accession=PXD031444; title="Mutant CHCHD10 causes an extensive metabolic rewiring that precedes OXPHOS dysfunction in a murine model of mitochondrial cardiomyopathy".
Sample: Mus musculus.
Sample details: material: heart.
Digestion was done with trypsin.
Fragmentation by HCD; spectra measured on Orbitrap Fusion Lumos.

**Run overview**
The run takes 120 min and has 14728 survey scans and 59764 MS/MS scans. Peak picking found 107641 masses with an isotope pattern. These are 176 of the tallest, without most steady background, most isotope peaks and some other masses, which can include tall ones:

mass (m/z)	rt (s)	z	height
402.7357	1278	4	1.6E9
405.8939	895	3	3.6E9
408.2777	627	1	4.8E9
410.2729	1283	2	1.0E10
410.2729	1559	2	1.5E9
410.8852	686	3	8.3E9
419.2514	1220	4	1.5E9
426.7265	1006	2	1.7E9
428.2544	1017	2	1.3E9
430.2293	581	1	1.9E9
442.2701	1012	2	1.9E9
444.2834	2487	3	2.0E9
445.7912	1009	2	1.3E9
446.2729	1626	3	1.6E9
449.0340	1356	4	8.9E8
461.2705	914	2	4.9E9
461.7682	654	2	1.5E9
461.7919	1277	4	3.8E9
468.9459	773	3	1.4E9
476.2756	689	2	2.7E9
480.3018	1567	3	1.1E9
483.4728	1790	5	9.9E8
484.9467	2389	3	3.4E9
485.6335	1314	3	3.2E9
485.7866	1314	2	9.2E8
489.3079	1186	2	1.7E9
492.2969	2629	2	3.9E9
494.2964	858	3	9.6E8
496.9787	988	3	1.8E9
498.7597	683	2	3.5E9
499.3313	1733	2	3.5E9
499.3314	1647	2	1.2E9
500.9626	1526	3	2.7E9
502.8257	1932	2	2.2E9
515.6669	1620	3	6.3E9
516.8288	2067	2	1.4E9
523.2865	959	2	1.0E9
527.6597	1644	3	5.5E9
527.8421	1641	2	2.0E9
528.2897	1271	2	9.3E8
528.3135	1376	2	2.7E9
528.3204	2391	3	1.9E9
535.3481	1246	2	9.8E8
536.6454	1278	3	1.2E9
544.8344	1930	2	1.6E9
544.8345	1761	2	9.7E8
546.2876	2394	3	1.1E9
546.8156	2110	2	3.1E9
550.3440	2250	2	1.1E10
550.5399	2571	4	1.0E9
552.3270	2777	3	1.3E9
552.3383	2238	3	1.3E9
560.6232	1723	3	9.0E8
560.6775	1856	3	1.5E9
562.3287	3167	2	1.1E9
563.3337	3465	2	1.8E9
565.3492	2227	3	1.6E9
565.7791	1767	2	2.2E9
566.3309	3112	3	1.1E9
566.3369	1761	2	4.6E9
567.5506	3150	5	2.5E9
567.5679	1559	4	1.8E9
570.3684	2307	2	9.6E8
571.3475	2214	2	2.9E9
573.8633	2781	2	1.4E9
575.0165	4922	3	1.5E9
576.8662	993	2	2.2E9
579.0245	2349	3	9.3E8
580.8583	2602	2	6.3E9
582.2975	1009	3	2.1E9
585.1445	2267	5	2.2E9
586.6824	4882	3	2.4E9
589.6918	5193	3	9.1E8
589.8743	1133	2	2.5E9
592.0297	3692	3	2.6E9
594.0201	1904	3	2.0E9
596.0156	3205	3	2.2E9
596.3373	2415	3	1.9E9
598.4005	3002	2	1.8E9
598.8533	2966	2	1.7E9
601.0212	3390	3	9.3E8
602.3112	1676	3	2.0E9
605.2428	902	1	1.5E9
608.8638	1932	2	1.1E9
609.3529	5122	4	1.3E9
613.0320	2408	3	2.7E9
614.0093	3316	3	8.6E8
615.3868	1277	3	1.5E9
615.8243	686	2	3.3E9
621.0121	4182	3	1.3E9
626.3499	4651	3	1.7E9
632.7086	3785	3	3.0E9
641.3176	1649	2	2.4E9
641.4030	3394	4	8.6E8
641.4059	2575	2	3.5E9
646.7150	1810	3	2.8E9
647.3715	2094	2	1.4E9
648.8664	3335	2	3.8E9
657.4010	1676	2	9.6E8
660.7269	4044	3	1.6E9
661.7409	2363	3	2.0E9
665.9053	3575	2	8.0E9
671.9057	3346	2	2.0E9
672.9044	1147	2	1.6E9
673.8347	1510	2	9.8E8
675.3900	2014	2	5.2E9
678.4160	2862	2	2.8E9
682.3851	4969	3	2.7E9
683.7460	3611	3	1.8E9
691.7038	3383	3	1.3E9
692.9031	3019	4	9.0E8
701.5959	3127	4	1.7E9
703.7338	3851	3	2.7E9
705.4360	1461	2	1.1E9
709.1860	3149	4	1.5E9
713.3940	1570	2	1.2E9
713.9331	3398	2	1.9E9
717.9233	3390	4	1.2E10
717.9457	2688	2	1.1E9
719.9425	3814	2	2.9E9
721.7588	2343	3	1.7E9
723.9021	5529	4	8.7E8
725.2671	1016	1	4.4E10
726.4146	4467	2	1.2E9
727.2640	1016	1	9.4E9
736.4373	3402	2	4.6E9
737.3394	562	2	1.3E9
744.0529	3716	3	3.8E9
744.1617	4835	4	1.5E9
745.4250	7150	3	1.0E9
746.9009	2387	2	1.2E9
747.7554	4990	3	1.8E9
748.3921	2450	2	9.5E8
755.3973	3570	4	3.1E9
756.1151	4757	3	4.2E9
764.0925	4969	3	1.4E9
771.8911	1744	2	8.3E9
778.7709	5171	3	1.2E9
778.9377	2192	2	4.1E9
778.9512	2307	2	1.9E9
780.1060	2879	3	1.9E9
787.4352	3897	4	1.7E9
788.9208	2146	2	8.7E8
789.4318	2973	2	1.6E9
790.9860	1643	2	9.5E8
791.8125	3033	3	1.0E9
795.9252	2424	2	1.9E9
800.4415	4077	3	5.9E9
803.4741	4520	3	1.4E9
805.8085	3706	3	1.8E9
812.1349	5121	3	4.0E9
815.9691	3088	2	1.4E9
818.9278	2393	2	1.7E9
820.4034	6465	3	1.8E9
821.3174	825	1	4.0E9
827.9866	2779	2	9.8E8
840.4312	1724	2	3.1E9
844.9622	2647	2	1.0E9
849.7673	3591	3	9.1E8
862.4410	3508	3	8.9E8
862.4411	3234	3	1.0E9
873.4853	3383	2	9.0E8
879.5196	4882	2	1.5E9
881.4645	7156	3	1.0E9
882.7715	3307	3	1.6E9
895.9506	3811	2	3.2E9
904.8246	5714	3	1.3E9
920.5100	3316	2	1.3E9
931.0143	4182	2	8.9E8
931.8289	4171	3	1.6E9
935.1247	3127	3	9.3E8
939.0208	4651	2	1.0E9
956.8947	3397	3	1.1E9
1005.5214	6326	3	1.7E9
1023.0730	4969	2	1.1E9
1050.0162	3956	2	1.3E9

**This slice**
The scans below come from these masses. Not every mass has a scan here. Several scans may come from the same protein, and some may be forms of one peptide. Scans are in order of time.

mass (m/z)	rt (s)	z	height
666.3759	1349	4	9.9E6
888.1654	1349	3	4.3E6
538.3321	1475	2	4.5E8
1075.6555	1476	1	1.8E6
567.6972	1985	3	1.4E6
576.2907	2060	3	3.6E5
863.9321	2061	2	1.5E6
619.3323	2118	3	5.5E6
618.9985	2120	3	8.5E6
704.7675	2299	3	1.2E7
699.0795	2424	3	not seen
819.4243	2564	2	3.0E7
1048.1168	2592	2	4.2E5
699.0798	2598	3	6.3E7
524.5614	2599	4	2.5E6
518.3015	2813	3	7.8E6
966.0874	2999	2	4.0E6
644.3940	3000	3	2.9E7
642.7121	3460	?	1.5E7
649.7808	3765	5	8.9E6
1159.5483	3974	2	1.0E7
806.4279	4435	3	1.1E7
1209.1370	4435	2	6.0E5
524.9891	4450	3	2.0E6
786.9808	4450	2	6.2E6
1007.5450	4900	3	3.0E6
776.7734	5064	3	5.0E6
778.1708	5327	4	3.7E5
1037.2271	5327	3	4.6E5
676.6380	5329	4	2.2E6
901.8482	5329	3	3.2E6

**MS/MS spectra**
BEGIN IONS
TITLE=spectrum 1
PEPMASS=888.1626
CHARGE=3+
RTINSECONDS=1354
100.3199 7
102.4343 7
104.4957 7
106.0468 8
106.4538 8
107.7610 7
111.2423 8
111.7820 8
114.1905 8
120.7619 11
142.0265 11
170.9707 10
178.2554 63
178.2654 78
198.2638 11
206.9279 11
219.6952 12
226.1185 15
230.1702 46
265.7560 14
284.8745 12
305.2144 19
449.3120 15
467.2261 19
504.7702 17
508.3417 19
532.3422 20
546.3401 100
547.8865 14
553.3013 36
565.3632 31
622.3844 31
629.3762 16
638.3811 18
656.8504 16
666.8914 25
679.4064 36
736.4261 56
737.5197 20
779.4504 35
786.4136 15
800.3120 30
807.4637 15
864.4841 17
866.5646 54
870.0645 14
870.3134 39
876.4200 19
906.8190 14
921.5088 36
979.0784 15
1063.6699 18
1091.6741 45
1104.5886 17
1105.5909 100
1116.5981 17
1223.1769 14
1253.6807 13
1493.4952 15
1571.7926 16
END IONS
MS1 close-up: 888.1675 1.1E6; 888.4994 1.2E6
Likeliest peptide: (+304.21)-K(+304.21)EPQPSGPQPSGGAGGGGGK(+304.21) (confidence 99%)
What each peak is: 226.1185 = PQ internal | 305.2144 = whole tag | 467.2261 = PQPSG internal | 504.7702 = y10^2+ | 508.3417 = y2 | 546.3401 = b4^2+ | 553.3013 = y11^2+ | 565.3632 = y3 | 622.3844 = y4 | 629.3762 = b6-18^2+ | 638.3811 = b6^2+ | 656.8504 = y13-18^2+ | 666.8914 = b7^2+ | 679.4064 = y5 | 736.4261 = y6 | 737.5197 = b1 | 779.4504 = b9^2+ | 786.4136 = y16^2+ | 807.4637 = y7 | 864.4841 = y8 | 866.5646 = b2 | 921.5088 = y9 | 1063.6699 = a4 | 1091.6741 = b4 | 1105.5909 = y11 | 1571.7926 = y16

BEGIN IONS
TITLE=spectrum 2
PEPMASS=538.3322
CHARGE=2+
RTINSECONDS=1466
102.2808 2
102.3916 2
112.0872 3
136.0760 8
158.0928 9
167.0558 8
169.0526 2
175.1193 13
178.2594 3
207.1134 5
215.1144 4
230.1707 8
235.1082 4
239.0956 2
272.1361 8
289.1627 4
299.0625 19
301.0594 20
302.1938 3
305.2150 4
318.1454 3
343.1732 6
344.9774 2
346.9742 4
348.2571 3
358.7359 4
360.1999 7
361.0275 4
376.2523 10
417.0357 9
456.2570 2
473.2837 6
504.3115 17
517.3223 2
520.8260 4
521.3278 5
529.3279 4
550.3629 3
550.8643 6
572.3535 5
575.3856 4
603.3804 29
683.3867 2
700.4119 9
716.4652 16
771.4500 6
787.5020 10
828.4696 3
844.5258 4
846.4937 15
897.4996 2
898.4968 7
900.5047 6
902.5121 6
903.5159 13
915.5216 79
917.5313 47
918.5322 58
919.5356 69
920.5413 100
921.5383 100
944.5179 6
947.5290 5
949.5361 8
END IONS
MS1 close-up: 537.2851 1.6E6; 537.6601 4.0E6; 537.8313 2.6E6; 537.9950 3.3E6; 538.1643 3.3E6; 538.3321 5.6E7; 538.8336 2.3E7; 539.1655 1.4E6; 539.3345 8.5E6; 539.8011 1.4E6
Likeliest peptide: (+304.21)-AQVLAGGR (confidence 99%)
What each peak is: 112.0872 = immonium R-17 | 158.0928 = y1-17 | 175.1193 = y1 | 215.1144 = y2-17 | 272.1361 = y3-17 | 289.1627 = y3 | 305.2150 = whole tag | 343.1732 = y4-17 | 348.2571 = a1 | 360.1999 = y4 | 376.2523 = b1 | 456.2570 = y5-17 | 473.2837 = y5 | 504.3115 = b2 | 529.3279 = parent-18^2+ | 572.3535 = y6 | 575.3856 = a3 | 603.3804 = b3 | 683.3867 = y7-17 | 700.4119 = y7 | 716.4652 = b4 | 787.5020 = b5 | 844.5258 = b6

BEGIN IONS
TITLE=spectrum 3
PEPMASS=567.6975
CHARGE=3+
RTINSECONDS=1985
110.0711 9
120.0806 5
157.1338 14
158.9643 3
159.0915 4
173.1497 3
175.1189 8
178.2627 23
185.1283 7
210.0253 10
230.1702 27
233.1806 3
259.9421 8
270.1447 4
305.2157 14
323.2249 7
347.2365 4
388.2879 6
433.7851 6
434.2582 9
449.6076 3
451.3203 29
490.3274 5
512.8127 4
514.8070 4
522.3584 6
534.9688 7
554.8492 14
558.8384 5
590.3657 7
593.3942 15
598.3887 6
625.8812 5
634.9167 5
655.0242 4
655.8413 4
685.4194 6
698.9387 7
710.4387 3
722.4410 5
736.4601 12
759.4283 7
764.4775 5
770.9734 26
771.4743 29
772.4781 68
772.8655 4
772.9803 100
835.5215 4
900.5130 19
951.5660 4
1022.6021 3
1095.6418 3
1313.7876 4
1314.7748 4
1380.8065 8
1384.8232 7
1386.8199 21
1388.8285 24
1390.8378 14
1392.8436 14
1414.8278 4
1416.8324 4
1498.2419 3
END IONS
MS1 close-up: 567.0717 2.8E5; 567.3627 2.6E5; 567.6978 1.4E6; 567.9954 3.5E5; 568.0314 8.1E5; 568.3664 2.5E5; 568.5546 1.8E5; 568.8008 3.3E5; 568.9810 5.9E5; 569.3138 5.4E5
Likeliest peptide: (+304.21)-EK(+304.21)LEAAK(+304.21) (confidence 85%)
What each peak is: 305.2157 = whole tag | 433.7851 = b2^2+ | 434.2582 = b1 | 451.3203 = y1 | 490.3274 = b3^2+ | 522.3584 = y2 | 554.8492 = b4^2+ | 590.3657 = b5^2+ | 593.3942 = y3 | 625.8812 = b6^2+ | 722.4410 = y4 | 835.5215 = y5

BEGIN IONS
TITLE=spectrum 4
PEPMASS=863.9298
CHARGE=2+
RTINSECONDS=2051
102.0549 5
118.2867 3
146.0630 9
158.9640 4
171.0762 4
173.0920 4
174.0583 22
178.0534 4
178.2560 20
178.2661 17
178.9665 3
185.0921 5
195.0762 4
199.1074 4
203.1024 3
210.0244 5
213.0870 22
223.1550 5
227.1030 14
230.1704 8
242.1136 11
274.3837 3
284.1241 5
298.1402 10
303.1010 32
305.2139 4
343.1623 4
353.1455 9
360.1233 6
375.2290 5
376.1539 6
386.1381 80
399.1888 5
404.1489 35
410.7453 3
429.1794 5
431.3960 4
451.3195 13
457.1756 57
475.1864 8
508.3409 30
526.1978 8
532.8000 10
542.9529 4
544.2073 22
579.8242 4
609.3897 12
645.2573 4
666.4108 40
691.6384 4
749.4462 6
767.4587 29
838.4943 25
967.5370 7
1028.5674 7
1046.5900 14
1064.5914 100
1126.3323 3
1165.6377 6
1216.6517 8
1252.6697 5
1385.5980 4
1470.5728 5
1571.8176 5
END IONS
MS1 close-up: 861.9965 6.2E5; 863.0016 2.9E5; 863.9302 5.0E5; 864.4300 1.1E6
Likeliest peptide: (+42.01)-METASTPEATGTGK(+304.21) (confidence 99%)
What each peak is: 102.0549 = immonium E | 146.0630 = a1 | 173.0920 = TA internal | 174.0583 = b1 | 199.1074 = TP internal | 227.1030 = PE internal | 298.1402 = PEA internal | 303.1010 = b2 | 305.2139 = whole tag | 376.1539 = a3 | 386.1381 = b3-18 | 399.1888 = TPEA internal | 404.1489 = b3 | 451.3195 = y1 | 457.1756 = b4-18 | 475.1864 = b4 | 508.3409 = y2 | 532.8000 = y8^2+ | 544.2073 = b5-18 | 609.3897 = y3 | 645.2573 = b6-18 | 666.4108 = y4 | 749.4462 = y5-18 | 767.4587 = y5 | 838.4943 = y6 | 967.5370 = y7 | 1046.5900 = y8-18 | 1064.5914 = y8 | 1165.6377 = y9 | 1252.6697 = y10

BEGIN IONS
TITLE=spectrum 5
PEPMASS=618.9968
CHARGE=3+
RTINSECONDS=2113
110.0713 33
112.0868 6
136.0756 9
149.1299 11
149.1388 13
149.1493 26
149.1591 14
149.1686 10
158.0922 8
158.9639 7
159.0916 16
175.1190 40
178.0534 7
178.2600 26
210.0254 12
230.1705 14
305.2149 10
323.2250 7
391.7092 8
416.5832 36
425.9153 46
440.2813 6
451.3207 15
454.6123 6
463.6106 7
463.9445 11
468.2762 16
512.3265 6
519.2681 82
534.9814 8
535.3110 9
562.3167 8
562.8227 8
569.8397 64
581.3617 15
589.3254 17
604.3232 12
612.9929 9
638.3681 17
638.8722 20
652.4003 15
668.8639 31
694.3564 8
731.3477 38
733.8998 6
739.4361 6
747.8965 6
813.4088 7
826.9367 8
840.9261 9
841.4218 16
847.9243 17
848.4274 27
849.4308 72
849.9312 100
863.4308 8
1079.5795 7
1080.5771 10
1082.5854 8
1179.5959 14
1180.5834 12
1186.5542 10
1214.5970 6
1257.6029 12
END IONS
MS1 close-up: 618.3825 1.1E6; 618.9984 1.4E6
Likeliest peptide: (+304.21)-YIASTQRPDGTWR (confidence 99%)
What each peak is: 112.0868 = immonium R-17 | 136.0756 = immonium Y | 158.0922 = y1-17 | 159.0916 = immonium W | 175.1190 = y1 | 305.2149 = whole tag | 440.2813 = a1 | 468.2762 = b1 | 519.2681 = y4 | 562.8227 = b7^2+ | 581.3617 = b2 | 612.9929 = parent-18^3+ | 652.4003 = b3 | 668.8639 = b9^2+ | 694.3564 = y12^2+ | 731.3477 = y6 | 739.4361 = b4 | 747.8965 = b11^2+ | 1186.5542 = y10-17 | 1257.6029 = y11-17

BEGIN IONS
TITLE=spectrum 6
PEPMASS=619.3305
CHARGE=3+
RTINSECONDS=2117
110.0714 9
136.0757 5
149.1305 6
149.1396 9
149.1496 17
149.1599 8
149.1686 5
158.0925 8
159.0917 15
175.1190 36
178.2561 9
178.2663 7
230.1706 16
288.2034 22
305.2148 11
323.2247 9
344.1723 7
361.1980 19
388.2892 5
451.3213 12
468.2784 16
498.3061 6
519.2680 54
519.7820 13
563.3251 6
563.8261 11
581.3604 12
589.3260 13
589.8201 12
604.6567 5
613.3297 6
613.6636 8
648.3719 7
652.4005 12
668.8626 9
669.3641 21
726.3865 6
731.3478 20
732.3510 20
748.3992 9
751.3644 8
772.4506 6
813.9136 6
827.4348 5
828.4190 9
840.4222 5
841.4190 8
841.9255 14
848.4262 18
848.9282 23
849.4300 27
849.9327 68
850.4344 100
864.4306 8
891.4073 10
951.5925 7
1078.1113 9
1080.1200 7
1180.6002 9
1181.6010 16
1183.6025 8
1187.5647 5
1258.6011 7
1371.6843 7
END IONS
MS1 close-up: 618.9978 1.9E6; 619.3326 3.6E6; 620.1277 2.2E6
Against scan 5, the neutral mass is about 1.00 Da heavier. Shared peaks include scan 5's b1, b2, b3, y1, y4 and y6. Shifted by that mass, divided by the ion's charge: scan 5's b9^2+ to 669.3641, b11^2+ to 748.3992.
Likeliest peptide: (+304.21)-YIASTQ(+0.98)RPDGTWR (confidence 55%) or (+304.21)-YIASTQRPDGTWR isolated at M+1 (confidence 30%)
What each peak is, taking the likeliest candidate: 136.0757 = immonium Y | 158.0925 = y1-17 | 159.0917 = immonium W | 175.1190 = y1 | 305.2148 = whole tag | 344.1723 = y2-17 | 361.1980 = y2 | 468.2784 = b1 | 519.2680 = y4 | 581.3604 = b2 | 613.3297 = parent-18^3+ | 613.6636 = parent-18^3+ iso1 | 652.4005 = b3 | 669.3641 = b9^2+ | 731.3478 = y6 | 748.3992 = b11^2+ | 841.4190 = b12^2+ | 841.9255 = b12^2+ iso1

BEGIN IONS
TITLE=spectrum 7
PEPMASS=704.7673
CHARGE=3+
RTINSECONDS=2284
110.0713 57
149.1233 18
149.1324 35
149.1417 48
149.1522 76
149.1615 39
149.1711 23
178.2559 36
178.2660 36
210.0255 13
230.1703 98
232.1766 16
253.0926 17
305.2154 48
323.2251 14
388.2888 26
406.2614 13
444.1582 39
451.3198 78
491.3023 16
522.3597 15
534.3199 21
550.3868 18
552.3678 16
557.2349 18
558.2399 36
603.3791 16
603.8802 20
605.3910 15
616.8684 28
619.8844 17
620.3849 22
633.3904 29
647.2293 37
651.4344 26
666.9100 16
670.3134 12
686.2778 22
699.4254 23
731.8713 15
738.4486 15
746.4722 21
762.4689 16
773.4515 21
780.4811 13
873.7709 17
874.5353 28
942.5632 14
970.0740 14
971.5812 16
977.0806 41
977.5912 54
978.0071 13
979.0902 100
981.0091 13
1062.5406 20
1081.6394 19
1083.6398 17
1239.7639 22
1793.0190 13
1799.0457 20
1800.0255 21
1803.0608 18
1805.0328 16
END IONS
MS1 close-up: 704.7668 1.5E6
Likeliest peptide: (+304.21)-TQVLQPEEK(+304.21)K(+304.21) (confidence 90%)
What each peak is: 305.2154 = whole tag | 406.2614 = b1 | 451.3198 = y1 | 534.3199 = b2 | 605.3910 = a3 | 619.8844 = y5^2+ | 620.3849 = y5^2+ iso1 | 633.3904 = b3 | 746.4722 = b4 | 874.5353 = b5 | 971.5812 = b6

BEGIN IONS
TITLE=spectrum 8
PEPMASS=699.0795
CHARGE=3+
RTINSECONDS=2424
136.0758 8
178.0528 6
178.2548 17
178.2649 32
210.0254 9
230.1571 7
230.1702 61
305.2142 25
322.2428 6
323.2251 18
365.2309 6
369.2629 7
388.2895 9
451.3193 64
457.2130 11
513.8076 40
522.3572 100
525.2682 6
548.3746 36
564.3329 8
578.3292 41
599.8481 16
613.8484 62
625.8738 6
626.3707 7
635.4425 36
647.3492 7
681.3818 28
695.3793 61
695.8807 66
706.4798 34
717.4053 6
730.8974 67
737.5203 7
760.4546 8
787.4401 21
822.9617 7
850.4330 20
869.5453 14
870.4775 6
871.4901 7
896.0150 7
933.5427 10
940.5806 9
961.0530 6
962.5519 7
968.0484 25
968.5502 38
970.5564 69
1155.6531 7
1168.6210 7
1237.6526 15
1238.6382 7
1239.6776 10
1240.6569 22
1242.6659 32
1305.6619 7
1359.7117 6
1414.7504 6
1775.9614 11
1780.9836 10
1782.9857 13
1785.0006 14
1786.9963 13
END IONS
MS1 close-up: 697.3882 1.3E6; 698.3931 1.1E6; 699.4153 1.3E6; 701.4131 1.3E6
Likeliest peptide: (+304.21)-K(+304.21)SSDEAYAIAK(+304.21) (confidence 99%)
What each peak is: 136.0758 = immonium Y | 305.2142 = whole tag | 369.2629 = b1^2+ | 451.3193 = y1 | 513.8076 = b4^2+ | 522.3572 = y2 | 578.3292 = b5^2+ | 613.8484 = b6^2+ | 635.4425 = y3 | 695.3793 = b7^2+ | 695.8807 = b7^2+ iso1 | 706.4798 = y4 | 730.8974 = b8^2+ | 737.5203 = b1 | 787.4401 = b9^2+ | 822.9617 = b10^2+ | 869.5453 = y5 | 940.5806 = y6 | 1155.6531 = b5

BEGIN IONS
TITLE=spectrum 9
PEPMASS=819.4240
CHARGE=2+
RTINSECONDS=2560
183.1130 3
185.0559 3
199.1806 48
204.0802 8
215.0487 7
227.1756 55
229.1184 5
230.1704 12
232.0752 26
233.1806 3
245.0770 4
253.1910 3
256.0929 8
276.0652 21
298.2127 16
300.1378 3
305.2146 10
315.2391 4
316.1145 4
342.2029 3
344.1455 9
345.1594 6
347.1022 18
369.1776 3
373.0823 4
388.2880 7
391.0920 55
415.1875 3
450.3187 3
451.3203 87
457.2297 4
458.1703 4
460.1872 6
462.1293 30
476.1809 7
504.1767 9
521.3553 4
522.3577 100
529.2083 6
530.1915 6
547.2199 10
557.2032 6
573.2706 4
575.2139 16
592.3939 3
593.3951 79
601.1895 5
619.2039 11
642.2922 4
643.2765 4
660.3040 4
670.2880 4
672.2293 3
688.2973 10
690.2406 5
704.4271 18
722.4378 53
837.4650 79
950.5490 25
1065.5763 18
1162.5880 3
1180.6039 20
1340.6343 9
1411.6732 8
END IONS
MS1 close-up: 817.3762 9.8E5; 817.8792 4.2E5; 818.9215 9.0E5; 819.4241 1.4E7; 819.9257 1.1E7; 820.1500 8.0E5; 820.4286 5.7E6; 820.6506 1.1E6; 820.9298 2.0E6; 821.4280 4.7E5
Likeliest peptide: ILAC(+57.02)DDLDEAAK(+304.21) (confidence 99%)
What each peak is: 199.1806 = a2 | 204.0802 = AC(+57.02)-28 internal | 227.1756 = b2 | 229.1184 = DL internal | 232.0752 = AC(+57.02) internal | 245.0770 = DE internal | 276.0652 = C(+57.02)D internal | 298.2127 = b3 | 305.2146 = whole tag | 316.1145 = DEA internal | 344.1455 = DDL internal | 345.1594 = LAC(+57.02) internal | 347.1022 = AC(+57.02)D internal | 391.0920 = C(+57.02)DD internal | 451.3203 = y1 | 460.1872 = LAC(+57.02)D internal | 462.1293 = AC(+57.02)DD internal | 504.1767 = C(+57.02)DDL internal | 522.3577 = y2 | 573.2706 = b5 | 593.3951 = y3 | 660.3040 = a6 | 670.2880 = b6-18 | 688.2973 = b6 | 704.4271 = y4-18 | 722.4378 = y4 | 837.4650 = y5 | 950.5490 = y6 | 1065.5763 = y7 | 1162.5880 = y8-18 | 1180.6039 = y8 | 1340.6343 = y9 | 1411.6732 = y10

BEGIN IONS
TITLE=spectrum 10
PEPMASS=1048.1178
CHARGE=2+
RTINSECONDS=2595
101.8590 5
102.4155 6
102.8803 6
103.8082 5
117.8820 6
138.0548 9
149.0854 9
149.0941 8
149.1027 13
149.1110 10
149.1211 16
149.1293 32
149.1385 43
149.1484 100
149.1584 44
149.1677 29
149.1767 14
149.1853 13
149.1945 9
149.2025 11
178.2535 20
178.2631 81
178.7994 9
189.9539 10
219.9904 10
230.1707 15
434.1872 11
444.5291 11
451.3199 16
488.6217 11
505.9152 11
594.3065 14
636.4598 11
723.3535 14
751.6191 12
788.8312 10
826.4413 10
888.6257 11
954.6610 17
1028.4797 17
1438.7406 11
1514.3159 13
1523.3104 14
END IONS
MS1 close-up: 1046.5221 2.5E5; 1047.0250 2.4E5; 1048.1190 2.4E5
Likeliest peptide: (+304.21)-SSDEAYAIAK(+304.21)K(+304.21) (confidence 90%)
What each peak is: 451.3199 = y1 | 594.3065 = b3 | 723.3535 = b4 | 954.6610 = y3 | 1028.4797 = b7

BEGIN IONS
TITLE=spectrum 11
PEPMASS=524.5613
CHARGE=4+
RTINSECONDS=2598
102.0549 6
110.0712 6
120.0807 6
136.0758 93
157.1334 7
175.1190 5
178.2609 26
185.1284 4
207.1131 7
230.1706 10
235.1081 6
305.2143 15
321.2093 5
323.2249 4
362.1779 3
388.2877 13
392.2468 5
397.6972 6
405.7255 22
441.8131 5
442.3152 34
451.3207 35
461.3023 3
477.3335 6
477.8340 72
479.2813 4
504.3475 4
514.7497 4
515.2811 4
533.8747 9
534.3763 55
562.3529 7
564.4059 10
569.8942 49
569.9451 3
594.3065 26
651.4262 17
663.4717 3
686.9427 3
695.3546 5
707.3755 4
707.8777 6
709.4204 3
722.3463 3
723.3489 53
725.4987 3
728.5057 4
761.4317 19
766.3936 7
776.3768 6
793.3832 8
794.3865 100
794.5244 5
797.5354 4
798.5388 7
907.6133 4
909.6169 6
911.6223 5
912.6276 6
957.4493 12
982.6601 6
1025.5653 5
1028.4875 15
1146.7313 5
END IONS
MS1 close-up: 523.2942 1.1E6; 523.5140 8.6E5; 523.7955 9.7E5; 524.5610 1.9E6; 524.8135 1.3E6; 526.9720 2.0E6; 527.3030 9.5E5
Same neutral mass as scan 10, in a different charge state and at about the same time. The peaks in common include scan 10's b3, b4, b7 and y1.
Likeliest peptide: (+304.21)-SSDEAYAIAK(+304.21)K(+304.21) (confidence 99%)
What each peak is: 102.0549 = immonium E | 136.0758 = immonium Y | 157.1334 = AI-28 internal | 185.1284 = AI internal | 207.1131 = AY-28 internal | 235.1081 = AY internal | 305.2143 = whole tag | 392.2468 = b1 | 442.3152 = y2^2+ | 451.3207 = y1 | 477.8340 = y3^2+ | 479.2813 = b2 | 504.3475 = AK(+304.21) internal | 534.3763 = y4^2+ | 569.8942 = y5^2+ | 594.3065 = b3 | 651.4262 = y6^2+ | 686.9427 = y7^2+ | 695.3546 = a4 | 723.3489 = b4 | 766.3936 = a5 | 776.3768 = b5-18 | 794.3865 = b5 | 957.4493 = b6 | 1028.4875 = b7

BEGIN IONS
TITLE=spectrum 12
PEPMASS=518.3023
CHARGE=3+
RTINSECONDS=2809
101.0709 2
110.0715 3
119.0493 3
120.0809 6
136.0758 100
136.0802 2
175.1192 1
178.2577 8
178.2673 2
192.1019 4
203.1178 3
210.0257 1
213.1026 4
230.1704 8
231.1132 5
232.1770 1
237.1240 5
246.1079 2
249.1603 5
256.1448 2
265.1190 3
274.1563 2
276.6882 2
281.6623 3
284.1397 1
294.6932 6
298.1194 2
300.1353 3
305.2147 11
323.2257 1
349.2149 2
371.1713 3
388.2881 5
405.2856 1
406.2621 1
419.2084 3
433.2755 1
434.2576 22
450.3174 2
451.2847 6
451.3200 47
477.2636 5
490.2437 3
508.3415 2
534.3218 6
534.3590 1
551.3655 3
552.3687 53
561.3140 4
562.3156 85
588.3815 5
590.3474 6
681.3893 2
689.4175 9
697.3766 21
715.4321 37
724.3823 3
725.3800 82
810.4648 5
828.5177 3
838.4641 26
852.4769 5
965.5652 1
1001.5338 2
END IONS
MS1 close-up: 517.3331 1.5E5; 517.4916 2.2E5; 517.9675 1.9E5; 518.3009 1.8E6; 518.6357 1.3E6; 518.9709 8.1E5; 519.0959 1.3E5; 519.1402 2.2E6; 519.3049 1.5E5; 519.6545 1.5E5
Likeliest peptide: (+304.21)-EQYLYTK(+304.21) (confidence 99%)
What each peak is: 101.0709 = immonium Q | 136.0758 = immonium Y | 237.1240 = YT-28 internal | 265.1190 = YT internal | 276.6882 = y2^2+ | 305.2147 = whole tag | 349.2149 = y3-18^2+ | 406.2621 = a1 | 434.2576 = b1 | 451.3200 = y1 | 534.3218 = a2 | 534.3590 = y2-18 | 552.3687 = y2 | 562.3156 = b2 | 715.4321 = y3 | 725.3800 = b3 | 810.4648 = a4 | 828.5177 = y4 | 838.4641 = b4 | 1001.5338 = b5

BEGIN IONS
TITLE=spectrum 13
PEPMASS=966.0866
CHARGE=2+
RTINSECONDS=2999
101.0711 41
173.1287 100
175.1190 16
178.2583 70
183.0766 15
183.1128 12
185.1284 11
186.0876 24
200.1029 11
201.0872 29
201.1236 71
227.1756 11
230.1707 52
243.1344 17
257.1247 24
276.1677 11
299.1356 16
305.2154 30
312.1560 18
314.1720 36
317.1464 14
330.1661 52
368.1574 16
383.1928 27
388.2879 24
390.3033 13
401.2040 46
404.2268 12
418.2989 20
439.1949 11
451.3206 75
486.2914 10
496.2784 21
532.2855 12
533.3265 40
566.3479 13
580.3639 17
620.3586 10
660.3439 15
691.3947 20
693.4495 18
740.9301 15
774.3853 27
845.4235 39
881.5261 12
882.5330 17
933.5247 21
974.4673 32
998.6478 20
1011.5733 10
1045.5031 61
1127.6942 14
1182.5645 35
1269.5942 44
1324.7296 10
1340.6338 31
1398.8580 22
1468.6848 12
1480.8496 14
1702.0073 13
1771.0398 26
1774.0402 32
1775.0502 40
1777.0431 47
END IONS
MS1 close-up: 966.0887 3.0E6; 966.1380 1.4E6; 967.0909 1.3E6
Likeliest peptide: (+304.21)-LDSALEK(+304.21)DK(+304.21) (confidence 99%)
What each peak is: 305.2154 = whole tag | 390.3033 = a1 | 418.2989 = b1 | 451.3206 = y1 | 533.3265 = b2 | 566.3479 = y2 | 620.3586 = b3 | 691.3947 = b4 | 740.9301 = b8^2+ | 933.5247 = b6 | 998.6478 = y3 | 1127.6942 = y4 | 1398.8580 = y7 | 1480.8496 = b8

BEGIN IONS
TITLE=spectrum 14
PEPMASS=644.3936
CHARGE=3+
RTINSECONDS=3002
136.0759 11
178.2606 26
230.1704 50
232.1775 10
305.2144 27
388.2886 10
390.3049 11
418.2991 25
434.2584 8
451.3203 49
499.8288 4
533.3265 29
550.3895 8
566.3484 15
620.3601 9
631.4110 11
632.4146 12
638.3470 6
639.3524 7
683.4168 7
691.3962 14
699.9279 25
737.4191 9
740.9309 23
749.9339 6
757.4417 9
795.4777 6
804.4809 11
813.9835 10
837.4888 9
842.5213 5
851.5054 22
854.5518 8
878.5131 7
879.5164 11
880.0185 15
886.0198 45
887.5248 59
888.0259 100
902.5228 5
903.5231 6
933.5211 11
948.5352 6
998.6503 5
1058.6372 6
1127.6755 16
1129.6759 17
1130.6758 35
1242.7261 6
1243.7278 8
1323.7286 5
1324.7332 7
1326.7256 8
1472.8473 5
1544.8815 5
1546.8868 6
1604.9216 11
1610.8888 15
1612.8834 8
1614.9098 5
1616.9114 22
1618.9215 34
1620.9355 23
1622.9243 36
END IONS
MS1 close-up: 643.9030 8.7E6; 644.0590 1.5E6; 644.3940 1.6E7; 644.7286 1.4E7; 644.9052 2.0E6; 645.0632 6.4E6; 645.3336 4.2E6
The same neutral mass as scan 13, in a different charge state and at about the same time. Recurring here: scan 13's b2, b3, b4, b6, b8^2+, y1, y2 and y3.
Likeliest peptide: (+304.21)-LDSALEK(+304.21)DK(+304.21) (confidence 99%)
What each peak is: 305.2144 = whole tag | 390.3049 = a1 | 418.2991 = b1 | 451.3203 = y1 | 499.8288 = y3^2+ | 533.3265 = b2 | 566.3484 = y2 | 620.3601 = b3 | 683.4168 = b7^2+ | 691.3962 = b4 | 699.9279 = y7^2+ | 740.9309 = b8^2+ | 757.4417 = y8^2+ | 804.4809 = b5 | 933.5211 = b6 | 998.6503 = y3

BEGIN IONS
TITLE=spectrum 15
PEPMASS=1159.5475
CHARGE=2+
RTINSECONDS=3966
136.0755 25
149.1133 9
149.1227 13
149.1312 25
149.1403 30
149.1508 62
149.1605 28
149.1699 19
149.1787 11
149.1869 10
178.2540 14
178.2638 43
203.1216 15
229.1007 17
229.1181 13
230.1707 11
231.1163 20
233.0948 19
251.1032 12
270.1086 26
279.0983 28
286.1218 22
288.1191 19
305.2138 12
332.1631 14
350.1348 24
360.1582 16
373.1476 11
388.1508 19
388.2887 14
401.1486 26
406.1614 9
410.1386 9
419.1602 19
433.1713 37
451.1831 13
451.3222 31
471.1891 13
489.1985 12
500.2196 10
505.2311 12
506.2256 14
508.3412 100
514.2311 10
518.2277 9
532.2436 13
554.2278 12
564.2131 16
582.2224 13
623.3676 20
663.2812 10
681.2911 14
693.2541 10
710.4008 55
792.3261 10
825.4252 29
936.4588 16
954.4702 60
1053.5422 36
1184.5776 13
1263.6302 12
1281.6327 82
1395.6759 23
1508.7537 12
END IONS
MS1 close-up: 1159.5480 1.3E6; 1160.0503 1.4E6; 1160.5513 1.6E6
Likeliest peptide: YDATMVEINPMVEDSDGK(+304.21) (confidence 99%)
What each peak is: 136.0755 = immonium Y | 203.1216 = MV-28 internal | 229.1007 = PM internal | 229.1181 = VE internal | 231.1163 = MV internal | 233.0948 = TM internal | 251.1032 = a2 | 270.1086 = DAT-18 internal | 279.0983 = b2 | 288.1191 = DAT internal | 305.2138 = whole tag | 332.1631 = TMV internal | 350.1348 = b3 | 360.1582 = MVE internal | 419.1602 = DATM internal | 433.1713 = b4-18 | 451.1831 = b4 | 451.3222 = y1 | 508.3412 = y2 | 554.2278 = a5 | 564.2131 = b5-18 | 582.2224 = b5 | 623.3676 = y3 | 663.2812 = b6-18 | 681.2911 = b6 | 710.4008 = y4 | 792.3261 = b7-18 | 825.4252 = y5 | 936.4588 = y6-18 | 954.4702 = y6 | 1053.5422 = y7 | 1184.5776 = y8 | 1263.6302 = y9-18 | 1281.6327 = y9 | 1395.6759 = y10 | 1508.7537 = y11

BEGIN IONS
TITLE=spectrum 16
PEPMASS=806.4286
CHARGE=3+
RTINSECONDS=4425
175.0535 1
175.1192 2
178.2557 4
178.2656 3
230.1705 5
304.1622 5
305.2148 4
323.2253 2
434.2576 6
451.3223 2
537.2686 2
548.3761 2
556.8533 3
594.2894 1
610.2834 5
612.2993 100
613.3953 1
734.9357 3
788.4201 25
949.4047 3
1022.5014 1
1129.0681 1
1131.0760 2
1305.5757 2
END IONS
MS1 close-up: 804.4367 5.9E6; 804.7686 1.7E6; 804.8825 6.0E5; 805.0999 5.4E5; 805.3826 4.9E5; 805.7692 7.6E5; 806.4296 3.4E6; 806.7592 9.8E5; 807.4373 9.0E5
Likeliest peptide: (+304.21)-K(+304.21)IFDLQDWSQEDER (confidence 90%)
What each peak is: 175.1192 = y1 | 304.1622 = y2 | 305.2148 = whole tag | 556.8533 = b4^2+ | 613.3953 = b5^2+ | 734.9357 = b7^2+ | 949.4047 = y7 | 1305.5757 = y10

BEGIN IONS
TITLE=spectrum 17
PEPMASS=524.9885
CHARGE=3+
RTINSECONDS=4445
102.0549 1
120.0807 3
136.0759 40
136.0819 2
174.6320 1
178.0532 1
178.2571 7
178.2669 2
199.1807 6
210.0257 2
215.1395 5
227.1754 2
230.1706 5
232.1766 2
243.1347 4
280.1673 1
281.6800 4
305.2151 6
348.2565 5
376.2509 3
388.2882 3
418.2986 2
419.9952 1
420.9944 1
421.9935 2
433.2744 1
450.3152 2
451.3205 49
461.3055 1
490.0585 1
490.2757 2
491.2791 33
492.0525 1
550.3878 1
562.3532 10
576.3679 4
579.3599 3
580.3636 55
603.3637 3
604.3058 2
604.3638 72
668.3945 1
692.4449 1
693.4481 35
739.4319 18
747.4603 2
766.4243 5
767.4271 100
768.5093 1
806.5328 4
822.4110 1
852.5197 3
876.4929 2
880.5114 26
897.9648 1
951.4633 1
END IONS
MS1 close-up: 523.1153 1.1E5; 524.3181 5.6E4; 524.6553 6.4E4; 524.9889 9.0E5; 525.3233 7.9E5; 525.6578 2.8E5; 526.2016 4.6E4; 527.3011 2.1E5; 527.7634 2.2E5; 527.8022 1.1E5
Likeliest peptide: (+304.21)-ADLYILEK(+304.21) (confidence 99%)
What each peak is: 102.0549 = immonium E | 136.0759 = immonium Y | 199.1807 = IL-28 internal | 215.1395 = LE-28 internal | 227.1754 = IL internal | 243.1347 = LE internal | 281.6800 = y2-18^2+ | 305.2151 = whole tag | 348.2565 = a1 | 376.2509 = b1 | 451.3205 = y1 | 491.2791 = b2 | 562.3532 = y2-18 | 576.3679 = a3 | 580.3636 = y2 | 604.3638 = b3 | 693.4481 = y3 | 739.4319 = a4 | 767.4271 = b4 | 806.5328 = y4 | 852.5197 = a5 | 880.5114 = b5

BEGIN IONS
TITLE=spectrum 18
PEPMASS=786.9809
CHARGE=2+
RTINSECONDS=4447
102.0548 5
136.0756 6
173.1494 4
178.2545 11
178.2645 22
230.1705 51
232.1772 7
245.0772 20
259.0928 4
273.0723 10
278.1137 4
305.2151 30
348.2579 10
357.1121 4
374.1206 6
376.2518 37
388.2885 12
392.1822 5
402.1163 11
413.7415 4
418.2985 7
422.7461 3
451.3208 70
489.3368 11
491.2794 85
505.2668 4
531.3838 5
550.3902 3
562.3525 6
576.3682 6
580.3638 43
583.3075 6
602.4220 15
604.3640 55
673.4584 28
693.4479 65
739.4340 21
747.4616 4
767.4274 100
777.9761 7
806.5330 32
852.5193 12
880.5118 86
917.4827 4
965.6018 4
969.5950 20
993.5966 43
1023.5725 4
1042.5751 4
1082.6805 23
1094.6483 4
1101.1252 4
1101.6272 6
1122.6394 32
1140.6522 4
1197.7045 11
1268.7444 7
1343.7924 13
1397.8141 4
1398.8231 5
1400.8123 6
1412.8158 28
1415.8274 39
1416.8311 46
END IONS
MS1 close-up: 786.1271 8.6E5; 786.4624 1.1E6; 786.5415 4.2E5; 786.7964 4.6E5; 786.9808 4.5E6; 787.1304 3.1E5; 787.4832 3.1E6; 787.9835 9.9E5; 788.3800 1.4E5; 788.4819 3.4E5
Same neutral mass as scan 17, in a different charge state and at about the same time. Recurring here: that scan's b2, b3, b4, b5, y1, y2, y3 and y4.
Likeliest peptide: (+304.21)-ADLYILEK(+304.21) (confidence 99%)
What each peak is: 102.0548 = immonium E | 136.0756 = immonium Y | 305.2151 = whole tag | 348.2579 = a1 | 376.2518 = b1 | 392.1822 = DLY internal | 451.3208 = y1 | 491.2794 = b2 | 505.2668 = DLYI internal | 562.3525 = y2-18 | 576.3682 = a3 | 580.3638 = y2 | 604.3640 = b3 | 693.4479 = y3 | 739.4340 = a4 | 767.4274 = b4 | 777.9761 = parent-18^2+ | 806.5330 = y4 | 852.5193 = a5 | 880.5118 = b5 | 965.6018 = a6 | 969.5950 = y5 | 993.5966 = b6 | 1082.6805 = y6 | 1094.6483 = a7 | 1122.6394 = b7 | 1197.7045 = y7

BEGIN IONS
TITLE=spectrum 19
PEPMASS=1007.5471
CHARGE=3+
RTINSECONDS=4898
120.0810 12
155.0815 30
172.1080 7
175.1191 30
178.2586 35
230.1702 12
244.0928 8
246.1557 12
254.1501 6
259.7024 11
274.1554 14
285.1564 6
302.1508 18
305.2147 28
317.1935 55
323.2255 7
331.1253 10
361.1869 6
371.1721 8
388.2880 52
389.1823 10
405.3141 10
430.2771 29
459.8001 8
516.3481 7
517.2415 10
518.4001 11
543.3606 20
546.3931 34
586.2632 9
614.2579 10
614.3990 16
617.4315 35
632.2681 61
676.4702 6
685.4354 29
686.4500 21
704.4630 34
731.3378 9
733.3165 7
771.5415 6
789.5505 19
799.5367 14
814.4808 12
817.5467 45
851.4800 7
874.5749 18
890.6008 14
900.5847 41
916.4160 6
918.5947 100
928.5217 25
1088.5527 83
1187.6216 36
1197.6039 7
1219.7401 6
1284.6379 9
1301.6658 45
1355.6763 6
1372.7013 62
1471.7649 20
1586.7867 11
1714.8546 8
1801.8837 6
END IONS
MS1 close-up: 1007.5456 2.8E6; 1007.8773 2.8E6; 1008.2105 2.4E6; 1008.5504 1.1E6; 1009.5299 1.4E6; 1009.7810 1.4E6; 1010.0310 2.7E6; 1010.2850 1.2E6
Likeliest peptide: K(+304.21)LASLTPGFSGADVANVC(+57.02)NEAALIAAR (confidence 98%)
What each peak is: 120.0810 = immonium F | 155.0815 = PG internal | 175.1191 = y1 | 244.0928 = NE internal | 246.1557 = y2 | 285.1564 = VAN internal | 302.1508 = PGF internal | 305.2147 = whole tag | 317.1935 = y3 | 331.1253 = SGAD internal | 389.1823 = PGFS internal | 405.3141 = a1 | 430.2771 = y4 | 459.8001 = b6^2+ | 517.2415 = PGFSGA internal | 518.4001 = a2 | 543.3606 = y5 | 546.3931 = b2 | 614.3990 = y6 | 617.4315 = b3 | 676.4702 = a4 | 685.4354 = y7 | 686.4500 = b4-18 | 704.4630 = b4 | 789.5505 = a5 | 799.5367 = b5-18 | 814.4808 = y8 | 817.5467 = b5 | 851.4800 = b15-18^2+ | 890.6008 = a6 | 900.5847 = b6-18 | 918.5947 = b6 | 928.5217 = y9 | 1088.5527 = y10 | 1187.6216 = y11 | 1219.7401 = b9 | 1284.6379 = y12-17 | 1301.6658 = y12 | 1355.6763 = y13-17 | 1372.7013 = y13 | 1471.7649 = y14 | 1586.7867 = y15 | 1714.8546 = y17 | 1801.8837 = y18

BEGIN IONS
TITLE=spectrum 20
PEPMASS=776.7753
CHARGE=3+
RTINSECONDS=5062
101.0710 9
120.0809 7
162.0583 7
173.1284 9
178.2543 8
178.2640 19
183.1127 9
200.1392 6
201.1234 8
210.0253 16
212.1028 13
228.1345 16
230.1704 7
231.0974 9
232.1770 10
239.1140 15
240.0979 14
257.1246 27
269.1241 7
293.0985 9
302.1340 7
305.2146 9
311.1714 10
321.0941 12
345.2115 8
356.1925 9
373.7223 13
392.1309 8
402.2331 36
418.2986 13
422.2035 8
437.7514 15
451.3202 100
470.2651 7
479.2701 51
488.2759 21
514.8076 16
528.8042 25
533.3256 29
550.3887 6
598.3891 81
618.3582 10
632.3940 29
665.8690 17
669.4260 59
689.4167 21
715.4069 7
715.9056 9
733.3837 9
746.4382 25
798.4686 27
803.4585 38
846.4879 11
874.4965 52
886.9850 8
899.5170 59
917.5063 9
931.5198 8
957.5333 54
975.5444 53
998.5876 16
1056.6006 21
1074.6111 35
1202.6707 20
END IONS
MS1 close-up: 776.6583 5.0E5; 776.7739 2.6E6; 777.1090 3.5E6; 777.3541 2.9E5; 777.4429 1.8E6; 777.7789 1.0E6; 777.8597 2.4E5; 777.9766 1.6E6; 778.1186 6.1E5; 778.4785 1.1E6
Likeliest peptide: (+304.21)-LDVGGGATVQQVTEAFK(+304.21) (confidence 99%)
What each peak is: 101.0710 = immonium Q | 120.0809 = immonium F | 173.1284 = TV-28 internal | 183.1127 = TV-18 internal | 200.1392 = VQ-28 internal | 201.1234 = TV internal | 228.1345 = VQ internal | 231.0974 = TE internal | 257.1246 = QQ internal | 302.1340 = TEA internal | 305.2146 = whole tag | 356.1925 = VQQ internal | 418.2986 = b1 | 451.3202 = y1 | 533.3256 = b2 | 598.3891 = y2 | 632.3940 = b3 | 669.4260 = y3 | 689.4167 = b4 | 746.4382 = b5 | 798.4686 = y4 | 803.4585 = b6 | 874.4965 = b7 | 899.5170 = y5 | 957.5333 = b8-18 | 975.5444 = b8 | 998.5876 = y6 | 1056.6006 = b9-18 | 1074.6111 = b9 | 1202.6707 = b10

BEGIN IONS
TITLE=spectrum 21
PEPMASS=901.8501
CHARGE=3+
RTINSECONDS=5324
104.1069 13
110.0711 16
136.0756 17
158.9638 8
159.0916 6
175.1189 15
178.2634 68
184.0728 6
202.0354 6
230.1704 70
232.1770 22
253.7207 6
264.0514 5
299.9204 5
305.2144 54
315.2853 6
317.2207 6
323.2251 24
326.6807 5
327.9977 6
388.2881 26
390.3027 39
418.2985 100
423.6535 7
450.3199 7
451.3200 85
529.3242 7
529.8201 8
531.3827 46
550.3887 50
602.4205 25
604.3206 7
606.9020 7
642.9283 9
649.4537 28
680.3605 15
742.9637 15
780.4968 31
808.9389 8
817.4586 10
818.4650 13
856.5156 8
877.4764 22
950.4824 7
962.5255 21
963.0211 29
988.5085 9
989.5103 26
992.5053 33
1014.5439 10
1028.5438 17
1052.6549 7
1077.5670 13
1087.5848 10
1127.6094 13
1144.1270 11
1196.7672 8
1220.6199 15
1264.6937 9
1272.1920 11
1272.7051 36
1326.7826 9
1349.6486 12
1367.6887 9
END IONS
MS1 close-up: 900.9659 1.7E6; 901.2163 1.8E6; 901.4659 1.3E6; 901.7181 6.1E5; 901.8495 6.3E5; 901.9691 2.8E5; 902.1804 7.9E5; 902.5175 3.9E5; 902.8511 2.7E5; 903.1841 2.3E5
Likeliest peptide: (+304.21)-ILAC(+57.02)DDLDEAAK(+304.21)MVVK(+304.21) (confidence 99%)
What each peak is: 305.2144 = whole tag | 390.3027 = a1 | 418.2985 = b1 | 451.3200 = y1 | 531.3827 = b2 | 550.3887 = y2 | 602.4205 = b3 | 606.9020 = y5^2+ | 649.4537 = y3 | 780.4968 = y4 | 856.5156 = y10^2+ | 877.4764 = b5 | 962.5255 = b12^2+ | 963.0211 = b12^2+ iso1 | 992.5053 = b6 | 1077.5670 = b14^2+ | 1087.5848 = b7-18 | 1220.6199 = b8 | 1349.6486 = b9

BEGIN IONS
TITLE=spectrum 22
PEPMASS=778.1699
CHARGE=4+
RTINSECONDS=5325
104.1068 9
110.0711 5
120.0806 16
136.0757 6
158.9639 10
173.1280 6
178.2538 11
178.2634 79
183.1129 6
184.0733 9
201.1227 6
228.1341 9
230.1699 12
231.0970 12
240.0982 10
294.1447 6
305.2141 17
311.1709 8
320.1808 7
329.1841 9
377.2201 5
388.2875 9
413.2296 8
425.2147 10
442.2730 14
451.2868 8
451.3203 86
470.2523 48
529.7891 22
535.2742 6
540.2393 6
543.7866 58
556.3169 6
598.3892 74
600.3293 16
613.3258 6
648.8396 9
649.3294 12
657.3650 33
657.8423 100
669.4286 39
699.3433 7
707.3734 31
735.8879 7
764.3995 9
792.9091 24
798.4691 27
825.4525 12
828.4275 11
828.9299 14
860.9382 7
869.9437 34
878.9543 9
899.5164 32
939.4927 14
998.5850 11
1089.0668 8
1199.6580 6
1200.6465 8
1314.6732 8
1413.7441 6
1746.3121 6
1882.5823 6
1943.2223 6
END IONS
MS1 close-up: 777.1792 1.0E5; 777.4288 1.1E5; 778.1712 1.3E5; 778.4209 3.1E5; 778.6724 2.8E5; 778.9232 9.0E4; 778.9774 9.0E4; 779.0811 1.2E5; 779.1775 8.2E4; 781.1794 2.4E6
Relative to scan 20, the neutral mass is about 781.35 Da heavier. Shared peaks include scan 20's y1, y2, y3, y4, y5 and y6. Moved by the same mass: scan 20's b1 to 1199.6580 (b9 here), b2 to 1314.6732 (b10 here), b3 to 1413.7441 (b11 here).
Likeliest peptide: (+304.21)-HGGTPANFLDVGGGATVQQVTEAFK(+304.21) (confidence 99%)
What each peak is: 110.0711 = immonium H | 120.0806 = immonium F | 173.1280 = TV-28 internal | 183.1129 = TV-18 internal | 201.1227 = TV internal | 228.1341 = VQ internal | 231.0970 = TE internal | 305.2141 = whole tag | 320.1808 = b4-18^2+ | 329.1841 = b4^2+ | 413.2296 = b6^2+ | 442.2730 = b1 | 451.3203 = y1 | 470.2523 = b7^2+ | 535.2742 = b8-17^2+ | 543.7866 = b8^2+ | 556.3169 = b3 | 598.3892 = y2 | 600.3293 = b9^2+ | 648.8396 = b10-18^2+ | 649.3294 = b10-17^2+ | 657.3650 = b4 | 657.8423 = b10^2+ | 669.4286 = y3 | 707.3734 = b11^2+ | 735.8879 = b12^2+ | 764.3995 = b13^2+ | 792.9091 = b14^2+ | 798.4691 = y4 | 825.4525 = b6 | 828.4275 = b15^2+ | 828.9299 = b15^2+ iso1 | 869.9437 = b16-18^2+ | 878.9543 = b16^2+ | 899.5164 = y5 | 939.4927 = b7 | 998.5850 = y6 | 1199.6580 = b9 | 1314.6732 = b10 | 1413.7441 = b11

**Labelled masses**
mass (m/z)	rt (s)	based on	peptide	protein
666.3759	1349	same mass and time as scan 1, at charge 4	(+304.21)-K(+304.21)EPQPSGPQPSGGAGGGGGK(+304.21)	Afg3l2
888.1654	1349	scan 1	(+304.21)-K(+304.21)EPQPSGPQPSGGAGGGGGK(+304.21)	Afg3l2
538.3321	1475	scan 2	(+304.21)-AQVLAGGR	Sucla2
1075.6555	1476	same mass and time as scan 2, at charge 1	(+304.21)-AQVLAGGR	Sucla2
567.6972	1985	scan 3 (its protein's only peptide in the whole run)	(+304.21)-EK(+304.21)LEAAK(+304.21)	Yeats4 (or a close relative) (rests on one peptide)
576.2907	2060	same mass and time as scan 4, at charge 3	(+42.01)-METASTPEATGTGK(+304.21)	Pym1
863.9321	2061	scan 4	(+42.01)-METASTPEATGTGK(+304.21)	Pym1
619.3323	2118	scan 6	(+304.21)-YIASTQ(+0.98)RPDGTWR (modification uncertain)	Pym1
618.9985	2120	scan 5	(+304.21)-YIASTQRPDGTWR	Pym1
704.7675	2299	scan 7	(+304.21)-TQVLQPEEK(+304.21)K(+304.21)	Afg3l2
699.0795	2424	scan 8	(+304.21)-K(+304.21)SSDEAYAIAK(+304.21)	Sucla2
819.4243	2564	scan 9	ILAC(+57.02)DDLDEAAK(+304.21)	Sucla2
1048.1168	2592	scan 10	(+304.21)-SSDEAYAIAK(+304.21)K(+304.21)	Sucla2
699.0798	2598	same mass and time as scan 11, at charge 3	(+304.21)-SSDEAYAIAK(+304.21)K(+304.21)	Sucla2
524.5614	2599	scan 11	(+304.21)-SSDEAYAIAK(+304.21)K(+304.21)	Sucla2
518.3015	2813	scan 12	(+304.21)-EQYLYTK(+304.21)	Afg3l2
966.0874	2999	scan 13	(+304.21)-LDSALEK(+304.21)DK(+304.21)	Afg3l2
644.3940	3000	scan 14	(+304.21)-LDSALEK(+304.21)DK(+304.21)	Afg3l2
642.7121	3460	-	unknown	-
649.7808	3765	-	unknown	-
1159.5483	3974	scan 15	YDATMVEINPMVEDSDGK(+304.21)	Sucla2
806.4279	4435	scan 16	(+304.21)-K(+304.21)IFDLQDWSQEDER	Sucla2
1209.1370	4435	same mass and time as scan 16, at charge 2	(+304.21)-K(+304.21)IFDLQDWSQEDER	Sucla2
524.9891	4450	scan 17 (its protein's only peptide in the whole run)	(+304.21)-ADLYILEK(+304.21)	Tefm (rests on one peptide)
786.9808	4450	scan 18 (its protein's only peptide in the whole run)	(+304.21)-ADLYILEK(+304.21)	Tefm (rests on one peptide)
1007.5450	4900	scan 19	K(+304.21)LASLTPGFSGADVANVC(+57.02)NEAALIAAR	Afg3l2
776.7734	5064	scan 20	(+304.21)-LDVGGGATVQQVTEAFK(+304.21)	Sucla2
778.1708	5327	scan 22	(+304.21)-HGGTPANFLDVGGGATVQQVTEAFK(+304.21)	Sucla2
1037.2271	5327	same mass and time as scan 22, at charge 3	(+304.21)-HGGTPANFLDVGGGATVQQVTEAFK(+304.21)	Sucla2
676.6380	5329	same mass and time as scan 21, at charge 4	(+304.21)-ILAC(+57.02)DDLDEAAK(+304.21)MVVK(+304.21)	Sucla2
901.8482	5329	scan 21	(+304.21)-ILAC(+57.02)DDLDEAAK(+304.21)MVVK(+304.21)	Sucla2

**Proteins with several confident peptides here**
- Scans 1, 7, 12, 13, 14 and 19: 5 peptides of Mitochondrial inner membrane m-AAA protease component AFG3L2 (Afg3l2, Q8JZQ2). These scans cover residues 97-116, 495-503, 507-533, 559-568 and 611-617 of its 802 residues.
- Scans 2, 8, 9, 10, 11, 15, 16, 20, 21 and 22: 9 peptides of Succinate--CoA ligase [ADP-forming] subunit beta, mitochondrial (Sucla2, Q9Z2I9). These scans cover residues 78-89, 99-106, 250-267, 287-300, 338-362 and 427-442 of its 463 residues.
- Scans 4, 5 and 6: 2 peptides of Partner of Y14 and mago (Pym1, Q8CHP5). These scans cover residues 1-27 of its 203 residues.